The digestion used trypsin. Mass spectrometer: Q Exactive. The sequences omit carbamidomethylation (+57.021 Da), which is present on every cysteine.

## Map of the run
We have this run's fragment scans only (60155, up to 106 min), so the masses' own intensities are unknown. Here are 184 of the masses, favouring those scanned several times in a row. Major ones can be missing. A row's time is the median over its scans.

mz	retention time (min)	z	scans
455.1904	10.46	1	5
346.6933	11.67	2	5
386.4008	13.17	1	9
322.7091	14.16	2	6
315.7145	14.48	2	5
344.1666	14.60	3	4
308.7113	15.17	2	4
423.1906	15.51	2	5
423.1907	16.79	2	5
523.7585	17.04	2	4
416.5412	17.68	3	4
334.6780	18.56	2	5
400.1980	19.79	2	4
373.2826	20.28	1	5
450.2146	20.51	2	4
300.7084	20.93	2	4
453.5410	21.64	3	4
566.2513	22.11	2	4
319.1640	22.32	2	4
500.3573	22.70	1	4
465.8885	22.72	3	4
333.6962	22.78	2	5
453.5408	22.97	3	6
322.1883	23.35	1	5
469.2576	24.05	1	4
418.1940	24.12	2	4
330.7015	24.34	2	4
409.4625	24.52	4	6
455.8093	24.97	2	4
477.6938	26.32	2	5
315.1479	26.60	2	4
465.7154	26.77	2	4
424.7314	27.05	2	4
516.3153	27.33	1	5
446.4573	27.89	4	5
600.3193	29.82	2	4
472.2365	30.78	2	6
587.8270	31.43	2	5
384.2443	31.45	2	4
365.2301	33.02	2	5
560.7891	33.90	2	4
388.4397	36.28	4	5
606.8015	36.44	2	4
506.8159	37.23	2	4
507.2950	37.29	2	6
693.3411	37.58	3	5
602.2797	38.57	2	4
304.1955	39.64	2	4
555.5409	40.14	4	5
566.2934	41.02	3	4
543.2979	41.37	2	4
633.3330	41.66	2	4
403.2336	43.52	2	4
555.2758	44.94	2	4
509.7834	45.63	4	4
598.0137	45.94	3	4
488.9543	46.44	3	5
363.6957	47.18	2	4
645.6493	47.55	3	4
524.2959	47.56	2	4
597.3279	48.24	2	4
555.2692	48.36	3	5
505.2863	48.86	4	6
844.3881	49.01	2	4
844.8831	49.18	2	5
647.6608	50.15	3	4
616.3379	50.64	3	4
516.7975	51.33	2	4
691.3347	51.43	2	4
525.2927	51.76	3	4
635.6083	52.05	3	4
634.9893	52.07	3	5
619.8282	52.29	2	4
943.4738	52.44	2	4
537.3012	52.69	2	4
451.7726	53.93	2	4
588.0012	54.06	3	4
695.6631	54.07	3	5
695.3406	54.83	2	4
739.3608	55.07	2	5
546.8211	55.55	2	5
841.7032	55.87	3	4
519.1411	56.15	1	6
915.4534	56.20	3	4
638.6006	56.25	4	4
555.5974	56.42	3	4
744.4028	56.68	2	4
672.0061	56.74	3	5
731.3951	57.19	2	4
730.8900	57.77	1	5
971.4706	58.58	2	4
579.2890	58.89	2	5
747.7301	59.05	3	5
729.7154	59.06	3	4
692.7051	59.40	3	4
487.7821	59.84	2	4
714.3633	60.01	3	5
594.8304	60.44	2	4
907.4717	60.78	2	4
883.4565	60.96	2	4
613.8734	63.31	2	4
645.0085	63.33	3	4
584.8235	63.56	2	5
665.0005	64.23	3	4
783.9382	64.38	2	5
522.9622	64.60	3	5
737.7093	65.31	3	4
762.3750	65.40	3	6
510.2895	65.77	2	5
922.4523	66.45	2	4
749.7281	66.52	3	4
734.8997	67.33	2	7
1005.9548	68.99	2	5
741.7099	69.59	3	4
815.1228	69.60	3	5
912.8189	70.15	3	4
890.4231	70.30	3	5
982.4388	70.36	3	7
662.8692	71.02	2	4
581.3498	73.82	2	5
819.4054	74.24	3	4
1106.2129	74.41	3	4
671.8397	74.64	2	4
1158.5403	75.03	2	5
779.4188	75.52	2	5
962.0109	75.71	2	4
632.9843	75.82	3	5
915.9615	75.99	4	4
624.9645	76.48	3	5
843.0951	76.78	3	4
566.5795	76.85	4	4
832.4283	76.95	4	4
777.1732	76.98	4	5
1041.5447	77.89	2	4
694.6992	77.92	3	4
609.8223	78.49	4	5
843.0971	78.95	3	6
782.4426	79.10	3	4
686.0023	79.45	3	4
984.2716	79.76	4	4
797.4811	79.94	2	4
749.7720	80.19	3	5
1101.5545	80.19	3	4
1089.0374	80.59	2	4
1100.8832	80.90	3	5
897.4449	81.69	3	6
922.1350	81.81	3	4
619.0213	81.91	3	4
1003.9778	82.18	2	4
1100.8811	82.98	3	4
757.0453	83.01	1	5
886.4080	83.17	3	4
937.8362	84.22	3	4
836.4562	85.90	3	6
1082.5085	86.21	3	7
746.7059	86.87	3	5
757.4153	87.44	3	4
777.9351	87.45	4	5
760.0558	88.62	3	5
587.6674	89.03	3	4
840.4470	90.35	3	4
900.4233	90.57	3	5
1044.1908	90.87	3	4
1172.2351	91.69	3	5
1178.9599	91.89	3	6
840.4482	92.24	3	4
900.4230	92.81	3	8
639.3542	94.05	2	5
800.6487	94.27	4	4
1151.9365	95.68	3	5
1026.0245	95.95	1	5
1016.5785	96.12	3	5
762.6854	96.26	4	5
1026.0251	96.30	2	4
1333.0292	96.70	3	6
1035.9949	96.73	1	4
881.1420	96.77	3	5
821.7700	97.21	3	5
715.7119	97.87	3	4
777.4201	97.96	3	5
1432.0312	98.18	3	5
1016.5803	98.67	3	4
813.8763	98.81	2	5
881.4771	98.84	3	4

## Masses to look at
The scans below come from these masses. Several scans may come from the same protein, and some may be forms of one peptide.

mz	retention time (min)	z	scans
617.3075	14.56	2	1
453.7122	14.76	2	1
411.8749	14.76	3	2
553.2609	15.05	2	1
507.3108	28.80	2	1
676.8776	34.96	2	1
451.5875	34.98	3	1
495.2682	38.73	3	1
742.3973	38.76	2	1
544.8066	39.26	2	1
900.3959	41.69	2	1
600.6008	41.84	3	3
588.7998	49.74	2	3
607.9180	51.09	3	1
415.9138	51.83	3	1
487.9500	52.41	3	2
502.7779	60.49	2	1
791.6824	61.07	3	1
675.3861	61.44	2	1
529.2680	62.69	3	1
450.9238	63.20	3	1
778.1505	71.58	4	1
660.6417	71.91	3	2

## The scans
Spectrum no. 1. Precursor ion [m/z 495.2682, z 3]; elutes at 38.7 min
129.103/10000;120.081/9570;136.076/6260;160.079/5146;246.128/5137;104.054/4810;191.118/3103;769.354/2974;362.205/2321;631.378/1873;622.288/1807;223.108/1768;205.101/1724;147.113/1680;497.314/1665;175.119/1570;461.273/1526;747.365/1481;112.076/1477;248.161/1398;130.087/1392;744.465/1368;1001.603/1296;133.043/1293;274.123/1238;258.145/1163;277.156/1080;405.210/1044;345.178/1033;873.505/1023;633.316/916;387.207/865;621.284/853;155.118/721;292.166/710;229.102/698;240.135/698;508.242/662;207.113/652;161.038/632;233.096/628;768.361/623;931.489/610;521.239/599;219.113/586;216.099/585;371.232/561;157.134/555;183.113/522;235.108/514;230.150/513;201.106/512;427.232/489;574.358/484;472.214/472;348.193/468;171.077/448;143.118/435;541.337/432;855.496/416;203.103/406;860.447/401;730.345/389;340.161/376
Possible peptides:
#1 MTSYKELGLVNTK, high, 99%
Protein: Class II fructose-1,6-bisphosphate aldolase (fba, A0A0B7GVL6, Treponema phagedenis)
Identified fragments: y1-H2O (129.103), Imm-Y (136.076), Imm-M (104.054), y3 (362.205), y6 (631.378), a2 (205.101), y1 (147.113), y4 (461.273), y2 (248.161), y1-NH3 (130.087), y7 (744.465), y9 (1001.603), y3-NH3 (345.178), y8 (873.505), internal SYKE (508.242), b2 (233.096), internal KEL (371.232), y2-H2O (230.150), y5 (574.358), y8-H2O (855.496)

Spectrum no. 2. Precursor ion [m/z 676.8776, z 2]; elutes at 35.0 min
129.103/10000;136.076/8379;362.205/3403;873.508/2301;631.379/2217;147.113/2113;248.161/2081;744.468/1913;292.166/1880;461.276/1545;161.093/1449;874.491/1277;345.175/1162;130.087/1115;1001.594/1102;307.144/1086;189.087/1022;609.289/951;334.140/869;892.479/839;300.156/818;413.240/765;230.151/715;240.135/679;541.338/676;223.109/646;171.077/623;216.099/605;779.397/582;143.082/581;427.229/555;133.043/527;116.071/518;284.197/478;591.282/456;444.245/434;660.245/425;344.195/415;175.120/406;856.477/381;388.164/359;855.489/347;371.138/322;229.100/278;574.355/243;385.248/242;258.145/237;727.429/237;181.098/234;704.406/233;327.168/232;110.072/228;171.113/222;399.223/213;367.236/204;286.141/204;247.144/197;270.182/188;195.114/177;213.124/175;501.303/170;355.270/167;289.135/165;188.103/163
Compared with scan 1, the neutral mass is about 131.04 Da lighter. Shared peaks include that scan's y2, y3, y4, y5, y6, y7, y8 and y9.
Possible peptides:
#1 TSYKELGLVNTK, high, 99%
Protein: Class II fructose-1,6-bisphosphate aldolase (fba, A0A0B7GVL6, Treponema phagedenis)
Identified fragments: y1-H2O (129.103), Imm-Y (136.076), y3 (362.205), y8 (873.508), y6 (631.379), y1 (147.113), y2 (248.161), y7 (744.468), internal YK (292.166), y4 (461.276), a2 (161.093), y3-NH3 (345.175), y1-NH3 (130.087), y9 (1001.594), b2 (189.087), b5 (609.289), b3-H2O (334.140), b8 (892.479), internal ELG (300.156), internal ELGL (413.240), y2-H2O (230.151), internal KE-H2O (240.135), b2-H2O (171.077), internal NT (216.099), b7 (779.397), internal LGL (284.197), b5-H2O (591.282), y4-NH3 (444.245), y3-H2O (344.195), y8-NH3 (856.477), y8-H2O (855.489), y5 (574.355), internal KE (258.145), y7-NH3 (727.429), internal LG (171.113), internal GLV (270.182), y9^2 (501.303), internal NT-CO (188.103)

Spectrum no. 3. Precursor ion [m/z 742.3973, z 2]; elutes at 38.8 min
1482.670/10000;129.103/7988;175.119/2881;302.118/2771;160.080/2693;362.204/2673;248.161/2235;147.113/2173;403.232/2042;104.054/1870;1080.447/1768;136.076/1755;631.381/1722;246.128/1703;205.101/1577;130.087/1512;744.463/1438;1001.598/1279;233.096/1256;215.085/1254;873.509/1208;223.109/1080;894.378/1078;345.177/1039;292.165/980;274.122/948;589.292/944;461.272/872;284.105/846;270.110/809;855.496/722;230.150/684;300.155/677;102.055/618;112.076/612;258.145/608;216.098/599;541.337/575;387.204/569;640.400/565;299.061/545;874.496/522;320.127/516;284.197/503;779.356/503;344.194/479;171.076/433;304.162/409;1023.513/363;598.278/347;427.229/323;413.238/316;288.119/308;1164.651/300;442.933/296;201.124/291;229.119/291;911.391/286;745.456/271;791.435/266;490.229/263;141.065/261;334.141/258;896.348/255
Same neutral mass as scan 1, in a different charge state and at about the same time. Shared peaks include that scan's y1, y2, y3, y4, y6, y7, y8 and y9.
Possible peptides:
#1 MTSYKELGLVNTK, high, 99%
Protein: Class II fructose-1,6-bisphosphate aldolase (fba, A0A0B7GVL6, Treponema phagedenis)
Identified fragments: y1-H2O (129.103), b3-H2O (302.118), y3 (362.204), y2 (248.161), y1 (147.113), Imm-M (104.054), Imm-Y (136.076), y6 (631.381), a2 (205.101), y1-NH3 (130.087), y7 (744.463), y9 (1001.598), b2 (233.096), b2-H2O (215.085), y8 (873.509), y3-NH3 (345.177), y4 (461.272), y8-H2O (855.496), y2-H2O (230.150), internal ELG (300.155), Imm-E (102.055), b3 (320.127), internal LGL (284.197), y3-H2O (344.194), b9 (1023.513), internal ELGL (413.238), y10 (1164.651)

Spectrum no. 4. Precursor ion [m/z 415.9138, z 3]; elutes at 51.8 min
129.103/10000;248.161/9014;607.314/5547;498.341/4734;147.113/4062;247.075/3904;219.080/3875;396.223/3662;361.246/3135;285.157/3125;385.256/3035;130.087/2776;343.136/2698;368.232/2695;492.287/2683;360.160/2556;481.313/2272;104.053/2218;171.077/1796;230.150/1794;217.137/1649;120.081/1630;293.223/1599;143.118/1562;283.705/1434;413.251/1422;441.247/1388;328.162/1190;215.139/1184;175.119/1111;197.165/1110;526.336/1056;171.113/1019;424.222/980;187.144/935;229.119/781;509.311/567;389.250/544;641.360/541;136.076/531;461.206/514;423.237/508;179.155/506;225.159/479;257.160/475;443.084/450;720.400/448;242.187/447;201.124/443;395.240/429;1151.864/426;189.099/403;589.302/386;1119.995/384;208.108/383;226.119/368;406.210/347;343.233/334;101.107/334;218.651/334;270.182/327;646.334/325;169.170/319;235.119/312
Possible peptides:
#1 IKNGLIDMLTK, high, 99%
Protein: Asparagine--tRNA ligase (asnS, A0AAE6M6Y3, Treponema phagedenis)
Identified fragments: y1-H2O (129.103), y2 (248.161), y5 (607.314), a5 (498.341), y1 (147.113), b4-NH3 (396.223), y3 (361.246), internal NGL (285.157), a4 (385.256), y1-NH3 (130.087), y4 (492.287), internal IDM (360.160), Imm-M (104.053), y2-H2O (230.150), b4 (413.251), b5 (526.336), b5-NH3 (509.311), internal DMLT (461.206), b2-NH3 (225.159), y6 (720.400), b2 (242.187), b4-H2O (395.240), y5-H2O (589.302), y3-H2O (343.233), Imm-K (101.107)

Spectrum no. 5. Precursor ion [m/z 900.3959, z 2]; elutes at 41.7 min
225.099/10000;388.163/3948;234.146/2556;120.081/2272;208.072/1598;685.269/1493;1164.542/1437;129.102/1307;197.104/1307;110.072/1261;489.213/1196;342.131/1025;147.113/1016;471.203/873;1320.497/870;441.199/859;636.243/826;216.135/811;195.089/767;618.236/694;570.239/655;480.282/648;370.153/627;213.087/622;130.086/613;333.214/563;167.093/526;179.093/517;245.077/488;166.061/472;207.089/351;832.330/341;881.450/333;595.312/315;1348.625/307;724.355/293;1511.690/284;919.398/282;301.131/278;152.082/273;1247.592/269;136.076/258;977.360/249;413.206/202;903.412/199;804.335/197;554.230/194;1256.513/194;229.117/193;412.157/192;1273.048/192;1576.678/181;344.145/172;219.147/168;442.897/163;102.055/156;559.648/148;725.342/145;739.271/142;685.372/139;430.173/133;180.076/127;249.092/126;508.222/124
Possible peptides:
#1 SHYTM(+15.99)PDEVEDFVSK, high, 99%
Protein: Class II fructose-1,6-bisphosphate aldolase (fba, A0A0B7GVL6, Treponema phagedenis)
Identified fragments: b2 (225.099), b3 (388.163), y2 (234.146), Imm-F (120.081), internal PDEVED (685.269), y10 (1164.542), y1-H2O (129.102), a2 (197.104), Imm-H (110.072), b4 (489.213), internal PDE (342.131), y1 (147.113), b4-H2O (471.203), b11 (1320.497), internal PDEV (441.199), b5 (636.243), y2-H2O (216.135), b5-H2O (618.236), internal PDEVE (570.239), y4 (480.282), b3-H2O (370.153), internal PD (213.087), y1-NH3 (130.086), y3 (333.214), internal DE (245.077), b2-H2O (207.089), y5 (595.312), y12-CH4SO (1348.625), y6 (724.355), y13-CH4SO (1511.690), internal HY (301.131), Imm-Y (136.076), b8 (977.360), b11-CH4SO (1256.513), internal EV (229.117), internal YTM(+15.99) (412.157), internal DEV (344.145), Imm-E (102.055), internal TM(+15.99) (249.092)

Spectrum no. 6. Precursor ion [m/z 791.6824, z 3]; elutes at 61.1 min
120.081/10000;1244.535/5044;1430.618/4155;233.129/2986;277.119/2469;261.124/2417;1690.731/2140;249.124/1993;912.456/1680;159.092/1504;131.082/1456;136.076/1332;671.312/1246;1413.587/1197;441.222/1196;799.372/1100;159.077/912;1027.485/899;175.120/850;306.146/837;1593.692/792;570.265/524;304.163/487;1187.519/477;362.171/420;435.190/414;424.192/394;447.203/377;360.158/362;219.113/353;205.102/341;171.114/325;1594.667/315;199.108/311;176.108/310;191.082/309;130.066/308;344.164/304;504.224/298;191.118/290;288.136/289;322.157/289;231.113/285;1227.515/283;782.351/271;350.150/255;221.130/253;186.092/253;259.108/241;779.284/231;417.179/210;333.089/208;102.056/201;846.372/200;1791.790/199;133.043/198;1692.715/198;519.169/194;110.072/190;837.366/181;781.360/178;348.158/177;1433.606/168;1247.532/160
Possible peptides:
#1 SAFEFTPYWGCDLQTEHER, high, 99%
Protein: Asparagine--tRNA ligase (asnS, A0AAE6M6Y3, Treponema phagedenis)
Identified fragments: Imm-F (120.081), y10 (1244.535), y11 (1430.618), internal PY-CO (233.129), internal FE (277.119), internal PY (261.124), y13 (1690.731), internal FT (249.124), y7 (912.456), Imm-W (159.092), a2 (131.082), Imm-Y (136.076), y5 (671.312), y11-NH3 (1413.587), y3 (441.222), y6 (799.372), b2 (159.077), y8 (1027.485), y1 (175.120), b3 (306.146), y12 (1593.692), y4 (570.265), y2 (304.163), y9 (1187.519), internal TPY (362.171), b4 (435.190), y3-NH3 (424.192), internal PYW (447.203), internal AF (219.113), internal TP-CO (171.114), internal TP (199.108), internal TPY-H2O (344.164), internal PYWG (504.224), internal AF-CO (191.118), b3-H2O (288.136), internal YW-CO (322.157), internal FT-H2O (231.113), y10-NH3 (1227.515), y6-NH3 (782.351), internal YW (350.150), internal FT-CO (221.130), internal FE-H2O (259.108), internal PYWGCD (779.284), b4-H2O (417.179), internal GCD (333.089), Imm-E (102.056), y14 (1791.790), Imm-C(cam) (133.043), internal WGCD (519.169), Imm-H (110.072), y6-H2O (781.360), internal AFE (348.158)

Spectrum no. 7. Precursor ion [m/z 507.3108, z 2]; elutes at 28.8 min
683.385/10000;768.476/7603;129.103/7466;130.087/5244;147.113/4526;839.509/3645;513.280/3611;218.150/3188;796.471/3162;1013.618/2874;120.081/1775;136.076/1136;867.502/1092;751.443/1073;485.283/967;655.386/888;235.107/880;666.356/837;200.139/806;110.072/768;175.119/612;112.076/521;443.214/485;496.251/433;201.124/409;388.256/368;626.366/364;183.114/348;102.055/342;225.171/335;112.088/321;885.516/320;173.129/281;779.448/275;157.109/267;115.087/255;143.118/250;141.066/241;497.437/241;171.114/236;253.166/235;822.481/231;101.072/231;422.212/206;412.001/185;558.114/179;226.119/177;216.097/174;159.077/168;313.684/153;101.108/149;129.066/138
Possible peptides:
#1 RINELGLAK, high, 99%
Protein: Asparagine--tRNA ligase (asnS, A0AAE6M6Y3, Treponema phagedenis)
Identified fragments: b6 (683.385), a7 (768.476), y1-H2O (129.103), y1-NH3 (130.087), y1 (147.113), y8-H2O (839.509), b4 (513.280), y2 (218.150), b7 (796.471), prec (1013.618), b8 (867.502), a4 (485.283), a6 (655.386), b6-NH3 (666.356), y2-H2O (200.139), b4-NH3 (496.251), y2-NH3 (201.124), y4 (388.256), b5 (626.366), Imm-E (102.055), Imm-R-NH3 (112.088), b7-NH3 (779.448), internal LG-CO (143.118), internal LG (171.114), b2-NH3 (253.166), b5^2 (313.684), Imm-K (101.108)

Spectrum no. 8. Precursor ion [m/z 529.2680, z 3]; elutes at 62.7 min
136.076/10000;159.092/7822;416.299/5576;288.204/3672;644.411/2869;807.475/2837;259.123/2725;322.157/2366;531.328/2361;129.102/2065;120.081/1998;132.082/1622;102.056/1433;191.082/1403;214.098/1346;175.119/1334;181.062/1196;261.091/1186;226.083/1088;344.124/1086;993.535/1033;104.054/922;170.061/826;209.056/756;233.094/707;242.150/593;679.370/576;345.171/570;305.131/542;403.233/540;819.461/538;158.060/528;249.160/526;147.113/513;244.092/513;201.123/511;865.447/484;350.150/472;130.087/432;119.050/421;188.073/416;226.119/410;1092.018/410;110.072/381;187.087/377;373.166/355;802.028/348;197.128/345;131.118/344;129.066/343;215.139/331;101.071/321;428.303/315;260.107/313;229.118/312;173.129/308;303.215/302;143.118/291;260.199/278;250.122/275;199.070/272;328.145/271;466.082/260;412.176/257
Possible peptides:
#1 ENYWWYLDLRK, high, 99%
Protein: Asparagine--tRNA ligase (asnS, A0AAE6M6Y3, Treponema phagedenis)
Identified fragments: Imm-Y (136.076), Imm-W (159.092), y3 (416.299), y5 (644.411), y6 (807.475), internal YW-CO (322.157), y4 (531.328), y1-H2O (129.102), a1 (102.056), b2-H2O (226.083), internal WW-CO (345.171), y1 (147.113), b2 (244.092), internal LD-CO (201.123), internal YW (350.150), y1-NH3 (130.087), internal WW (373.166), internal LD (229.118), y2 (303.215)

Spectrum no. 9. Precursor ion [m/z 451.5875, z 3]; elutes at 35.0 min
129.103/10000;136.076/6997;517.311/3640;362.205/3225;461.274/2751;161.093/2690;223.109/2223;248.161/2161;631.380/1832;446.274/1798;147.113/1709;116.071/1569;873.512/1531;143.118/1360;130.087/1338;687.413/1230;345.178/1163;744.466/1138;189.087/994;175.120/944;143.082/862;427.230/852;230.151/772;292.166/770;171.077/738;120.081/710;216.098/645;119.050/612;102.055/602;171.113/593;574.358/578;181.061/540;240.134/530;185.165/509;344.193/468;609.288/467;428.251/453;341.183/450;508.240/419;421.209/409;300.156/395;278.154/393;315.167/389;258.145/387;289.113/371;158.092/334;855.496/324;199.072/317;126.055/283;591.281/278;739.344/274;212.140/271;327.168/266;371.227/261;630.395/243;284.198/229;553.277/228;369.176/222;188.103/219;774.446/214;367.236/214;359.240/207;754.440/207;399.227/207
The same neutral mass as scan 2, at another charge and at about the same time. The peaks in common include scan 2's y1, y2, y3, y4, y5, y6, y7 and y8.
Possible peptides:
#1 TSYKELGLVNTK, high, 99%
Protein: Class II fructose-1,6-bisphosphate aldolase (fba, A0A0B7GVL6, Treponema phagedenis)
Identified fragments: y1-H2O (129.103), Imm-Y (136.076), y3 (362.205), y4 (461.274), a2 (161.093), y2 (248.161), y6 (631.380), y1 (147.113), y2-NH3^2 (116.071), y8 (873.512), internal LG-CO (143.118), y1-NH3 (130.087), y3-NH3 (345.178), y7 (744.466), b2 (189.087), y2-H2O (230.151), internal YK (292.166), b2-H2O (171.077), internal NT (216.098), Imm-E (102.055), internal LG (171.113), y5 (574.358), internal KE-H2O (240.134), y3-H2O (344.193), b5 (609.288), y8-H2O^2 (428.251), internal SYKE (508.240), internal YKE (421.209), internal ELG (300.156), internal VNT (315.167), internal KE (258.145), y8-H2O (855.496), b5-H2O (591.281), internal KEL (371.227), internal LGL (284.198), internal NT-CO (188.103)
Probable co-eluting peptide: ESGLASLAR/2 at m/z 452.25, with y1 (175.120), y3 (359.240), y4 (446.274), y5 (517.311), y6 (630.395), y7 (687.413), y8 (774.446)

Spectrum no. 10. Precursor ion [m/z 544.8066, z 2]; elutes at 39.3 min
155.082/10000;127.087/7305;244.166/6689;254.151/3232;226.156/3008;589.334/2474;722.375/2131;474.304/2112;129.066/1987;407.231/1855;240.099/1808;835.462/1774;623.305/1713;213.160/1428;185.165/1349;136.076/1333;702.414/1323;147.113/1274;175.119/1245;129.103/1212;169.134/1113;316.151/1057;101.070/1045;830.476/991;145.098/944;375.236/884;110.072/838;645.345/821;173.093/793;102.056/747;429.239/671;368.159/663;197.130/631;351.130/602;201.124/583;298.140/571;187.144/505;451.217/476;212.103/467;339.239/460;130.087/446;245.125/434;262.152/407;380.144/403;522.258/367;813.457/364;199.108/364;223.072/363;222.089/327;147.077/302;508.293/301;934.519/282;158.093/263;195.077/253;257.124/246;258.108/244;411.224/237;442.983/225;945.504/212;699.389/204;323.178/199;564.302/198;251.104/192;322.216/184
Possible peptides:
#1 GPVIVTDYPK, high, 99%
Protein: Asparagine--tRNA ligase (asnS, A0AAE6M6Y3, Treponema phagedenis)
Identified fragments: b2 (155.082), a2 (127.087), y2 (244.166), b3 (254.151), a3 (226.156), y6 (722.375), y3 (407.231), y7 (835.462), y5 (623.305), internal VI (213.160), internal VI-CO (185.165), Imm-Y (136.076), y1 (147.113), y1-H2O (129.103), internal PV-CO (169.134), internal VTD (316.151), internal PV (197.130), internal VT (201.124), internal VTD-H2O (298.140), y1-NH3 (130.087), internal TDY (380.144), y4 (522.258), y8 (934.519)
Probable co-eluting peptide: EQQLDVLSR/2 at m/z 544.29, with y1 (175.119), b2 (258.108), y2 (262.152), y3 (375.236), y4 (474.304), y5 (589.334), y6 (702.414), y7 (830.476)

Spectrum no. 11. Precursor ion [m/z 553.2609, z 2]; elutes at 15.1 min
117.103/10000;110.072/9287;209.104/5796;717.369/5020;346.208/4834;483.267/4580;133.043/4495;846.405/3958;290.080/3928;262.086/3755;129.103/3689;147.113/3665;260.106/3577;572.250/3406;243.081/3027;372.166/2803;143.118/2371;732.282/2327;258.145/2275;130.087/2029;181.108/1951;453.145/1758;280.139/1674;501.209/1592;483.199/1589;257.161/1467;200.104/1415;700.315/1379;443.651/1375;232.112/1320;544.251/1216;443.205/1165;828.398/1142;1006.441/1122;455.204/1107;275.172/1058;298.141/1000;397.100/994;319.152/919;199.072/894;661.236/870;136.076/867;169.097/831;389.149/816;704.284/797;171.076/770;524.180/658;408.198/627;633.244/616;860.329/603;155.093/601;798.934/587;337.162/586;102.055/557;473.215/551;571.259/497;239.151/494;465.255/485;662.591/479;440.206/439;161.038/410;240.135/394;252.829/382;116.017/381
Possible peptides:
#1 VCEYAHAQK, high, 99%
Protein: Class II fructose-1,6-bisphosphate aldolase (fba, A0A0B7GVL6, Treponema phagedenis)
Identified fragments: Imm-H (110.072), y6 (717.369), y3 (346.208), y4 (483.267), Imm-C(cam) (133.043), y7 (846.405), y1-H2O (129.103), y1 (147.113), b2 (260.106), internal YAH (372.166), y2-NH3 (258.145), y1-NH3 (130.087), internal CEY (453.145), internal AHA (280.139), internal EYAH (501.209), y2-H2O (257.161), a2 (232.112), prec-H2O^2 (544.251), internal YAHA (443.205), y7-H2O (828.398), y8 (1006.441), y2 (275.172), Imm-Y (136.076), b3 (389.149), internal CEYA (524.180), internal AHAQ (408.198), internal HAQ (337.162), Imm-E (102.055), y4-H2O (465.255)

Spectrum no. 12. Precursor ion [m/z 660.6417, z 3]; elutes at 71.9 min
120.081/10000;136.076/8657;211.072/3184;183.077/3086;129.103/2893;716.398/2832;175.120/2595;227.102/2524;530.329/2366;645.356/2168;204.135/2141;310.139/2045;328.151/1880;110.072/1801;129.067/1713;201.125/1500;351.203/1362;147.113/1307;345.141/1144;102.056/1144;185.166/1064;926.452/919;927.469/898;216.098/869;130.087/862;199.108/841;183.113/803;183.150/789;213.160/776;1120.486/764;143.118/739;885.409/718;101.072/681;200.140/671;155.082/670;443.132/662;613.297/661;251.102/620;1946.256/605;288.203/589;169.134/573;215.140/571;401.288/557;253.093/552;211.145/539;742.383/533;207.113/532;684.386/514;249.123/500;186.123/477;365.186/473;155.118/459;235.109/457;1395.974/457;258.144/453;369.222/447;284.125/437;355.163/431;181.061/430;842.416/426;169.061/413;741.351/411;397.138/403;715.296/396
Possible peptides:
#1 TNPETFAVDYTQDFFGK, high, 99%
Protein: Asparagine--tRNA ligase (asnS, A0AAE6M6Y3, Treponema phagedenis)
Identified fragments: Imm-F (120.081), Imm-Y (136.076), y1-H2O (129.103), y2 (204.135), internal PET-H2O (310.139), internal PET (328.151), y3 (351.203), y1 (147.113), internal TQD (345.141), Imm-E (102.056), b2 (216.098), y1-NH3 (130.087), y9 (1120.486), Imm-Q (101.072), y5 (613.297), y2-H2O (186.123), y7 (842.416), y6 (741.351)

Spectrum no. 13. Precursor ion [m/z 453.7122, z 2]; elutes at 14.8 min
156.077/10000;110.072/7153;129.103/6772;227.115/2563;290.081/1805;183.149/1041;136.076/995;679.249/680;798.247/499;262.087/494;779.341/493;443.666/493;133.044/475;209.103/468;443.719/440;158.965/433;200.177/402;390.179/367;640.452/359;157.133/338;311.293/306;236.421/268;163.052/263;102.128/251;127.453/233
Possible peptides:
#1 KVCEYAH, fairly high, 95%
Protein: Class II fructose-1,6-bisphosphate aldolase (fba, A0A0B7GVL6, Treponema phagedenis)
Identified fragments: y1 (156.077), Imm-H (110.072), y2 (227.115), internal CE (290.081), Imm-Y (136.076), y5 (679.249), internal CE-CO (262.087), Imm-C(cam) (133.044), y2-H2O (209.103), a2 (200.177), y3 (390.179)

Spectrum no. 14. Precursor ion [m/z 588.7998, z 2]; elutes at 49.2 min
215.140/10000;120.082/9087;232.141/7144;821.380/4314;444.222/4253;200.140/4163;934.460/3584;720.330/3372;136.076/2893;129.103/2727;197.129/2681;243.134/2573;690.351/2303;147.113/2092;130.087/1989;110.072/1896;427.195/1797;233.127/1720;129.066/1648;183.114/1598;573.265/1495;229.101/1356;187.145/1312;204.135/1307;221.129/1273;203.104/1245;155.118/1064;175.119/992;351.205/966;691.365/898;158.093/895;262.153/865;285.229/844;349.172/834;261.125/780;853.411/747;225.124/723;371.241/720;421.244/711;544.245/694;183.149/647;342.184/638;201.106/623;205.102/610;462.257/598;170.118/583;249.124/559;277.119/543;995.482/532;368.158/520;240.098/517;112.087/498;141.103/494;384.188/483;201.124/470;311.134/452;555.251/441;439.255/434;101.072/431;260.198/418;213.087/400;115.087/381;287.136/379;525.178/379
Possible peptides:
#1 EILTFEPDGR, high, 99%
Protein: Asparagine--tRNA ligase (asnS, A0AAE6M6Y3, Treponema phagedenis)
Identified fragments: a2 (215.140), Imm-F (120.082), y2 (232.141), y7 (821.380), y4 (444.222), y8 (934.460), y6 (720.330), b2 (243.134), y4-NH3 (427.195), y5 (573.265), internal TF-CO (221.129), y1 (175.119), y1-NH3 (158.093), b2-H2O (225.124), internal TF (249.124), internal FE (277.119), Imm-R-NH3 (112.087), y5-H2O (555.251), b4-H2O (439.255), internal PD (213.087), y5^2 (287.136)
Probable co-eluting peptide: NLPYPMISDK/2 at m/z 589.30, with y1 (147.113), y3 (349.172), y4 (462.257), y6 (690.351), y7 (853.411)

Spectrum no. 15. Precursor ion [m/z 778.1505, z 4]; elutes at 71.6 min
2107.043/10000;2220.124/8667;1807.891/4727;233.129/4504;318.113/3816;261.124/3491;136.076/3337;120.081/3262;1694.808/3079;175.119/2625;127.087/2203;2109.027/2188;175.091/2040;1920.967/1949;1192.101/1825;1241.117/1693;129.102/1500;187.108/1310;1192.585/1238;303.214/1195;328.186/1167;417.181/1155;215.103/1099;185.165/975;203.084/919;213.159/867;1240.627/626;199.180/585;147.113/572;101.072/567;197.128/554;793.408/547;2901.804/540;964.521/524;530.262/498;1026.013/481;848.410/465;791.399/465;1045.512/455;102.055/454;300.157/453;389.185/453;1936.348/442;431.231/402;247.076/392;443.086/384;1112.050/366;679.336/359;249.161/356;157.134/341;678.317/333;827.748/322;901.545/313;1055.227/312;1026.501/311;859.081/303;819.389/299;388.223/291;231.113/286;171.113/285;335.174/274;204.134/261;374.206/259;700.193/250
Possible peptides:
#1 AMDVLVPYLGEIIGGSEREDNYAALEKR with an M+1 precursor, high, 99%
Protein: Asparagine--tRNA ligase (asnS, A0AAE6M6Y3, Treponema phagedenis)
Identified fragments: y19 (2107.043), y20 (2220.124), y16 (1807.891), internal PY-CO (233.129), b3 (318.113), internal PY (261.124), Imm-Y (136.076), y15 (1694.808), y1 (175.119), a2 (175.091), y17 (1920.967), y21^2 (1192.101), internal DV-CO (187.108), y2 (303.214), internal DVL (328.186), b4 (417.181), internal DV (215.103), internal VL-CO (185.165), b2 (203.084), internal VL (213.159), y22^2 (1240.627), internal VP (197.128), y8 (964.521), b5 (530.262), y19-NH3^2 (1045.512), Imm-E (102.055), internal LGE (300.157), a4 (389.185), internal PYLG (431.231), internal MD (247.076), y14^2 (819.389), internal LG (171.113), internal PYL (374.206)

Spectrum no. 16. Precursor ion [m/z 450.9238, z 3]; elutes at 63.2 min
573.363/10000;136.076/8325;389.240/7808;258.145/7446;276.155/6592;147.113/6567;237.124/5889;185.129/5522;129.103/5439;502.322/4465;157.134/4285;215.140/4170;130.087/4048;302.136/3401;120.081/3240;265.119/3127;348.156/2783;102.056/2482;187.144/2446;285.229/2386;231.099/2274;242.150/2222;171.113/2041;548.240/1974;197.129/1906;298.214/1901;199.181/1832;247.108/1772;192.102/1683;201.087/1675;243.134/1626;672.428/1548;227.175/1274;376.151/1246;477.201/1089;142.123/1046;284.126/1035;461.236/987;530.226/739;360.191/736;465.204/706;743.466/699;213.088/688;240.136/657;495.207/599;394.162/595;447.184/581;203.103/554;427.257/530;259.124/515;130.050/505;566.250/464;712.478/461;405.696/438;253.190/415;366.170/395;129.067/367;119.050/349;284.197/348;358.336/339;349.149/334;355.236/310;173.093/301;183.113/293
Possible peptides:
#1 ITYTEAVALLEK, high, 99%
Protein: Asparagine--tRNA ligase (asnS, A0AAE6M6Y3, Treponema phagedenis)
Identified fragments: y5 (573.363), Imm-Y (136.076), y3 (389.240), y2-H2O (258.145), y2 (276.155), y1 (147.113), internal TY-CO (237.124), internal AL (185.129), y1-H2O (129.103), y4 (502.322), internal AL-CO (157.134), b2 (215.140), y1-NH3 (130.087), internal TEA (302.136), internal TY (265.119), Imm-E (102.056), a2 (187.144), internal TE (231.099), internal AVA (242.150), internal AV (171.113), b2-H2O (197.129), internal ALL (298.214), internal LL-CO (199.181), internal TY-H2O (247.108), internal EA (201.087), internal LE (243.134), y6 (672.428), internal LL (227.175), internal YTE-H2O (376.151), internal TEA-H2O (284.126), b4-H2O (461.236), b3-H2O (360.191), y7 (743.466), internal TE-H2O (213.088), internal TYTE (495.207), internal YTE (394.162), internal TE-CO (203.103), internal ALLE (427.257), y2-NH3 (259.124), internal VAL (284.197), internal AVAL (355.236), internal EA-CO (173.093)

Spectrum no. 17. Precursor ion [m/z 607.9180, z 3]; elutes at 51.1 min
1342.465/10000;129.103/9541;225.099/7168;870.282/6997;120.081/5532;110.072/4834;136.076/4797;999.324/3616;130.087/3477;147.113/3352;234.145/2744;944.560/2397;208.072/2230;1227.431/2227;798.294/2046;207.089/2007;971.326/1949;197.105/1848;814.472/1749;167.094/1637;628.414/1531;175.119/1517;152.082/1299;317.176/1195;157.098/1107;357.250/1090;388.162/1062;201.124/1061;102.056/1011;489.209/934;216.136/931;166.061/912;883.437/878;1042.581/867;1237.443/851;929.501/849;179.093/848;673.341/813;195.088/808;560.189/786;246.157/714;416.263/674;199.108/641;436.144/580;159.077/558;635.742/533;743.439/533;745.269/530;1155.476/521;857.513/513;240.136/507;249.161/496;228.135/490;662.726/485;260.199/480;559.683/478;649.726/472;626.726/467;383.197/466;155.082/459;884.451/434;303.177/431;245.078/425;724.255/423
Compared with scan 5, the neutral mass is about 21.95 Da heavier. The peaks in common include that scan's b2, b3, b4, y1 and y2. Shifted by that mass: scan 5's b8 to 999.324, b11 to 1342.465.
Possible peptides:
#1 SHYTMPDEVEDFVSK with a calcium ion in place of two protons (+37.947 Da); the site is not settled, fairly high, 90%
Protein: Class II fructose-1,6-bisphosphate aldolase (fba, A0A0B7GVL6, Treponema phagedenis)
Identified fragments: b11 (1342.465), y1-H2O (129.103), b2 (225.099), b7 (870.282), Imm-F (120.081), Imm-H (110.072), Imm-Y (136.076), b8 (999.324), y1-NH3 (130.087), y1 (147.113), y2 (234.145), b10 (1227.431), b2-H2O (207.089), a8 (971.326), a2 (197.105), b3 (388.162), Imm-E (102.056), b4 (489.209), y2-H2O (216.136), b12^2 (745.269), b11-H2O^2 (662.726), internal ED (245.078)

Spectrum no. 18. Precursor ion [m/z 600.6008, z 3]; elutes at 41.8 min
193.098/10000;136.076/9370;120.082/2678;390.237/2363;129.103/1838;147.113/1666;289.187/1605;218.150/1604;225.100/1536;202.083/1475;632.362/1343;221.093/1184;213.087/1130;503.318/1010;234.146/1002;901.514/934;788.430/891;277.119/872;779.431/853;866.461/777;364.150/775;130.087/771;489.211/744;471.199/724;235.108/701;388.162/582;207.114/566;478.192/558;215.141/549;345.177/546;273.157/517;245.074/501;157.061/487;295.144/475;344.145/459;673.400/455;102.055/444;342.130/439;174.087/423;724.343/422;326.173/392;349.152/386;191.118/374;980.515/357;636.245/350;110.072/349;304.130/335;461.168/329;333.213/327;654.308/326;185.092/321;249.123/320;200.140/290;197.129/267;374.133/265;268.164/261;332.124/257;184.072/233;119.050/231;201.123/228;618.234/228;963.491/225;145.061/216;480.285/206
Same neutral mass as scan 5, in a different charge state and at about the same time. Shared peaks include scan 5's b3, b4, b5, y1, y2, y3, y4 and y6.
Possible peptides:
#1 SHYTM(+15.99)PDEVEDFVSK, high, 99%
Protein: Class II fructose-1,6-bisphosphate aldolase (fba, A0A0B7GVL6, Treponema phagedenis)
Identified fragments: Imm-Y (136.076), Imm-F (120.082), y1-H2O (129.103), y1 (147.113), b2 (225.100), y2 (234.146), y1-NH3 (130.087), b4 (489.211), b4-H2O (471.199), b3 (388.162), internal DEV (344.145), Imm-E (102.055), internal PDE (342.130), y6 (724.343), b5 (636.245), Imm-H (110.072), internal TM(+15.99)PD (461.168), y3 (333.213), b5-H2O (618.234), y4 (480.285)
Probable co-eluting peptide: GYNSFEITAAK/2 at m/z 600.80, with y2 (218.150), b2 (221.093), y3 (289.187), y4 (390.237), y5 (503.318), y6 (632.362), y7 (779.431), y8 (866.461)

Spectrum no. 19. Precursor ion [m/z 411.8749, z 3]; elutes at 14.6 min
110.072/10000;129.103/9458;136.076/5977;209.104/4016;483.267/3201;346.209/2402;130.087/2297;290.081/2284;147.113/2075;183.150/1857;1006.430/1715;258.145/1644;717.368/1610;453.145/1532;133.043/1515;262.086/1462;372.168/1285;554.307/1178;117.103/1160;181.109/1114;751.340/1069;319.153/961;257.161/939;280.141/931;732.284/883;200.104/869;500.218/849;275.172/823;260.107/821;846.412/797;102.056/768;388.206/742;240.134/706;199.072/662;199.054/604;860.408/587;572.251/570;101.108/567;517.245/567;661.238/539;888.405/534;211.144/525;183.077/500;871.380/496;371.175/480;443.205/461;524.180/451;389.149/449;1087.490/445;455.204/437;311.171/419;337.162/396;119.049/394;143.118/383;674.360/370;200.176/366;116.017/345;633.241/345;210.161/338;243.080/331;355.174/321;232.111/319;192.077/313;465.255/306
Against scan 11, the neutral mass is about 128.10 Da heavier. Shared peaks include that scan's y1, y2, y3, y4, y6 and y7. Shifted by that mass: that scan's b2 to 388.206 (b3 here), b3 to 517.245 (b4 here).
Possible peptides:
#1 KVCEYAHAQK, high, 99%
Protein: Class II fructose-1,6-bisphosphate aldolase (fba, A0A0B7GVL6, Treponema phagedenis)
Identified fragments: Imm-H (110.072), y1-H2O (129.103), Imm-Y (136.076), internal AH (209.104), y4 (483.267), y3 (346.209), y1-NH3 (130.087), internal CE (290.081), y1 (147.113), y2-NH3 (258.145), y6 (717.368), internal CEY (453.145), Imm-C(cam) (133.043), internal CE-CO (262.086), internal YAH (372.168), y5 (554.307), internal AH-CO (181.109), b6 (751.340), y2-H2O (257.161), internal AHA (280.141), internal AQ (200.104), b4-NH3 (500.218), y2 (275.172), internal VC (260.107), y7 (846.412), Imm-E (102.056), b3 (388.206), a7 (860.408), a1 (101.108), b4 (517.245), b7 (888.405), b2-NH3 (211.144), b7-NH3 (871.380), b3-NH3 (371.175), internal YAHA (443.205), internal CEYA (524.180), internal VCE (389.149), internal HAQ (337.162), a2 (200.176), b2-H2O (210.161), internal VC-CO (232.111), y4-H2O (465.255)

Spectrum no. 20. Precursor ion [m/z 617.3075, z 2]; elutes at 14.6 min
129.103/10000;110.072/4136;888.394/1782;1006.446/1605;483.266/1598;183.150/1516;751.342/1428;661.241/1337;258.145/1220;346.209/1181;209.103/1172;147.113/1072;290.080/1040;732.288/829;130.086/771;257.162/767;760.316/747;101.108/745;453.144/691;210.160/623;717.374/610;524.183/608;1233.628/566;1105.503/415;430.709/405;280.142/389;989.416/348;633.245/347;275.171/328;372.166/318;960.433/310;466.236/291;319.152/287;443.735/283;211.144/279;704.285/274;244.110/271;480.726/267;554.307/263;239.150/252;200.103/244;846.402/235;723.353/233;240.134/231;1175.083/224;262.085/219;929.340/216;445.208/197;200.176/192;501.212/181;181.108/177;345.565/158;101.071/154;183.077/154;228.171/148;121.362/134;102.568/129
Same neutral mass as scan 19, in a different charge state and at about the same time. The peaks in common include that scan's b7, y1, y2, y3, y4, y5, y6 and y7.
Possible peptides:
#1 KVCEYAHAQK, high, 99%
Protein: Class II fructose-1,6-bisphosphate aldolase (fba, A0A0B7GVL6, Treponema phagedenis)
Identified fragments: y1-H2O (129.103), Imm-H (110.072), b7 (888.394), y8 (1006.446), y4 (483.266), b6 (751.342), y2-NH3 (258.145), y3 (346.209), internal AH (209.103), y1 (147.113), internal CE (290.080), y1-NH3 (130.086), y2-H2O (257.162), a1 (101.108), internal CEY (453.144), b2-H2O (210.160), y6 (717.374), internal CEYA (524.183), y9 (1105.503), internal AHA (280.142), y8-NH3 (989.416), y2 (275.171), internal YAH (372.166), y4-NH3 (466.236), b2-NH3 (211.144), y5 (554.307), internal AQ (200.103), y7 (846.402), a6 (723.353), internal CE-CO (262.085), a2 (200.176), internal EYAH (501.212), internal AH-CO (181.108), Imm-Q (101.071), b2 (228.171)

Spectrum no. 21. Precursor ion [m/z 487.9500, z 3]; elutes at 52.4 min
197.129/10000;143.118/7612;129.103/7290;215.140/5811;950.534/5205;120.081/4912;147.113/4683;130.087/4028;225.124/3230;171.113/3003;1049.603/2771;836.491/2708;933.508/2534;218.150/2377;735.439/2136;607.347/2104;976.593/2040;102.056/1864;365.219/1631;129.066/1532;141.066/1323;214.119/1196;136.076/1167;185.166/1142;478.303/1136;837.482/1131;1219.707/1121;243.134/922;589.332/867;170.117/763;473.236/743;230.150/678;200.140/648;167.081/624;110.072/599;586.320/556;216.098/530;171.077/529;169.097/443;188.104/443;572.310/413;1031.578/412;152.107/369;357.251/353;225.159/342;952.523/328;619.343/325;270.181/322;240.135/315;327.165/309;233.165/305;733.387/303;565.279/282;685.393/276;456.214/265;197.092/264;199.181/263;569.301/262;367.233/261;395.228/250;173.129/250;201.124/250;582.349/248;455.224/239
Possible peptides:
#1 ELGLVNTKELFAK, high, 99%
Protein: Class II fructose-1,6-bisphosphate aldolase (fba, A0A0B7GVL6, Treponema phagedenis)
Identified fragments: internal LG-CO (143.118), y1-H2O (129.103), a2 (215.140), y8 (950.534), Imm-F (120.081), y1 (147.113), y1-NH3 (130.087), b2-H2O (225.124), internal LG (171.113), y9 (1049.603), y7 (836.491), y8-NH3 (933.508), y2 (218.150), y6 (735.439), y5 (607.347), a1 (102.056), y3 (365.219), internal VN (214.119), y4 (478.303), b8-H2O (837.482), y11 (1219.707), b2 (243.134), y5-H2O (589.332), internal NTKE (473.236), internal TK (230.150), y2-H2O (200.140), internal NT (216.098), internal NT-CO (188.104), internal GLV (270.181), b4-H2O (395.228), y2-NH3 (201.124)

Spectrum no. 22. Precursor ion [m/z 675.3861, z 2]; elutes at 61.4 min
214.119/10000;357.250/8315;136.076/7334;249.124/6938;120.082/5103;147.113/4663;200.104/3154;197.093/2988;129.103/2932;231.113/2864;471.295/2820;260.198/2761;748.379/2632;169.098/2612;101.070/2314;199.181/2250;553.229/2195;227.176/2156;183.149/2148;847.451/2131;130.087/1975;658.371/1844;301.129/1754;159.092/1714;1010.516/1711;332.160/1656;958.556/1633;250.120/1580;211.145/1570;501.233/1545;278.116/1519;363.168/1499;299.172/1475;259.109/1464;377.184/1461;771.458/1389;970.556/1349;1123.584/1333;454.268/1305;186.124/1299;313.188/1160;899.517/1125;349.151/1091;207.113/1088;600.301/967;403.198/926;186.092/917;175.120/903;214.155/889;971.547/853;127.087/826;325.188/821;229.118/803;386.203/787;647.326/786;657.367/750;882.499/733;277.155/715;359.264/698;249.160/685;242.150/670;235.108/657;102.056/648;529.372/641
Possible peptides:
#1 LLLYVTGMGNIR, high, 99%
Protein: Asparagine--tRNA ligase (asnS, A0AAE6M6Y3, Treponema phagedenis)
Identified fragments: Imm-Y (136.076), y7 (748.379), a2 (199.181), b2 (227.176), y8 (847.451), y9 (1010.516), y10 (1123.584), y1 (175.120), y6 (647.326)

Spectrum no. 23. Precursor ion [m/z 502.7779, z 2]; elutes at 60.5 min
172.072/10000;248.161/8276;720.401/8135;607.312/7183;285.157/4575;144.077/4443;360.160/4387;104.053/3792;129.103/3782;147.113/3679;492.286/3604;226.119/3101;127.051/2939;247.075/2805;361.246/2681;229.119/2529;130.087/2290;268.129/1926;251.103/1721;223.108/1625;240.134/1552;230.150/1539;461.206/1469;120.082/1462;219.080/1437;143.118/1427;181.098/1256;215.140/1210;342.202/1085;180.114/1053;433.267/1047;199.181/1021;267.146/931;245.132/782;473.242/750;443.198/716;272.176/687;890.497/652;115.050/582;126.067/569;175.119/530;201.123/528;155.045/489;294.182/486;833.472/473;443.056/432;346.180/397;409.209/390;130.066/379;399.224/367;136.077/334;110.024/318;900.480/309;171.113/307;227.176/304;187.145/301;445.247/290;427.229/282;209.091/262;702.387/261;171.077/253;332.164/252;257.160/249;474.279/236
Against scan 4, this peptide measures about 241.18 Da lighter. The peaks in common include scan 4's y1, y2, y3, y4, y5 and y6. Shifted by that mass: that scan's b4 to 172.072 (b2 here), b5 to 285.157 (b3 here).
Possible peptides:
#1 NGLIDMLTK, high, 99%
Protein: Asparagine--tRNA ligase (asnS, A0AAE6M6Y3, Treponema phagedenis)
Identified fragments: b2 (172.072), y2 (248.161), y6 (720.401), y5 (607.312), b3 (285.157), a2 (144.077), internal IDM (360.160), Imm-M (104.053), y1-H2O (129.103), y1 (147.113), y4 (492.286), internal DM (247.075), y3 (361.246), internal ID (229.119), y1-NH3 (130.087), b3-NH3 (268.129), y2-H2O (230.150), internal DMLT (461.206), internal DM-CO (219.080), internal GL-CO (143.118), internal LT (215.140), internal LID (342.202), internal LI-CO (199.181), b3-H2O (267.146), internal ML (245.132), internal LIDM (473.242), y8 (890.497), internal ID-CO (201.123), b2-NH3 (155.045), y7 (833.472), internal MLT (346.180), internal GLID (399.224), internal GL (171.113), internal LI (227.176), internal LT-CO (187.145), y6-H2O (702.387), a3 (257.160), y4-H2O (474.279)

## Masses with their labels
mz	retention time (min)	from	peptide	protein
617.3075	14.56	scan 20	KVCEYAHAQK	fba
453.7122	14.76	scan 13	KVCEYAH	fba
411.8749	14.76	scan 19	KVCEYAHAQK	fba
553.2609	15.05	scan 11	VCEYAHAQK	fba
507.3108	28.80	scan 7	RINELGLAK	asnS
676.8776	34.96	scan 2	TSYKELGLVNTK	fba
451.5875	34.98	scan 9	TSYKELGLVNTK	fba
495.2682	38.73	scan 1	MTSYKELGLVNTK	fba
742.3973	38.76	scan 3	MTSYKELGLVNTK	fba
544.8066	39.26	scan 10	GPVIVTDYPK	asnS
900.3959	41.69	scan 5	SHYTM(+15.99)PDEVEDFVSK	fba
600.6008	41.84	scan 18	SHYTM(+15.99)PDEVEDFVSK	fba
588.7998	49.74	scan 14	EILTFEPDGR	asnS
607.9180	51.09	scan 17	SHYTMPDEVEDFVSK with a calcium ion in place of two protons (+37.947 Da) (unlocalised)	fba
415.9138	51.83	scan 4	IKNGLIDMLTK	asnS
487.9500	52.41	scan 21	ELGLVNTKELFAK	fba
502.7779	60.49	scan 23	NGLIDMLTK	asnS
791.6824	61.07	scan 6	SAFEFTPYWGCDLQTEHER	asnS
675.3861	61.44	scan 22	LLLYVTGMGNIR	asnS
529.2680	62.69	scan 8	ENYWWYLDLRK	asnS
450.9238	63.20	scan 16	ITYTEAVALLEK	asnS
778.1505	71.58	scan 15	AMDVLVPYLGEIIGGSEREDNYAALEKR with an M+1 precursor	asnS
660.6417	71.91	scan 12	TNPETFAVDYTQDFFGK	asnS

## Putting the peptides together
- Scans 1, 2, 3, 5, 9, 11, 13, 17, 18, 19, 20 and 21: 7 peptides of Class II fructose-1,6-bisphosphate aldolase (fba, A0A0B7GVL6, Treponema phagedenis). These scans cover residues 1-18, 130-139 and 163-177 of its 332 residues.
- Scans 4, 6, 7, 8, 10, 12, 14, 15, 16, 22 and 23: 11 peptides of Asparagine--tRNA ligase (asnS, A0AAE6M6Y3, Treponema phagedenis). These scans cover residues 7-16, 195-211, 299-309, 318-329, 332-350, 359-368, 386-432 and 448-459 of its 473 residues.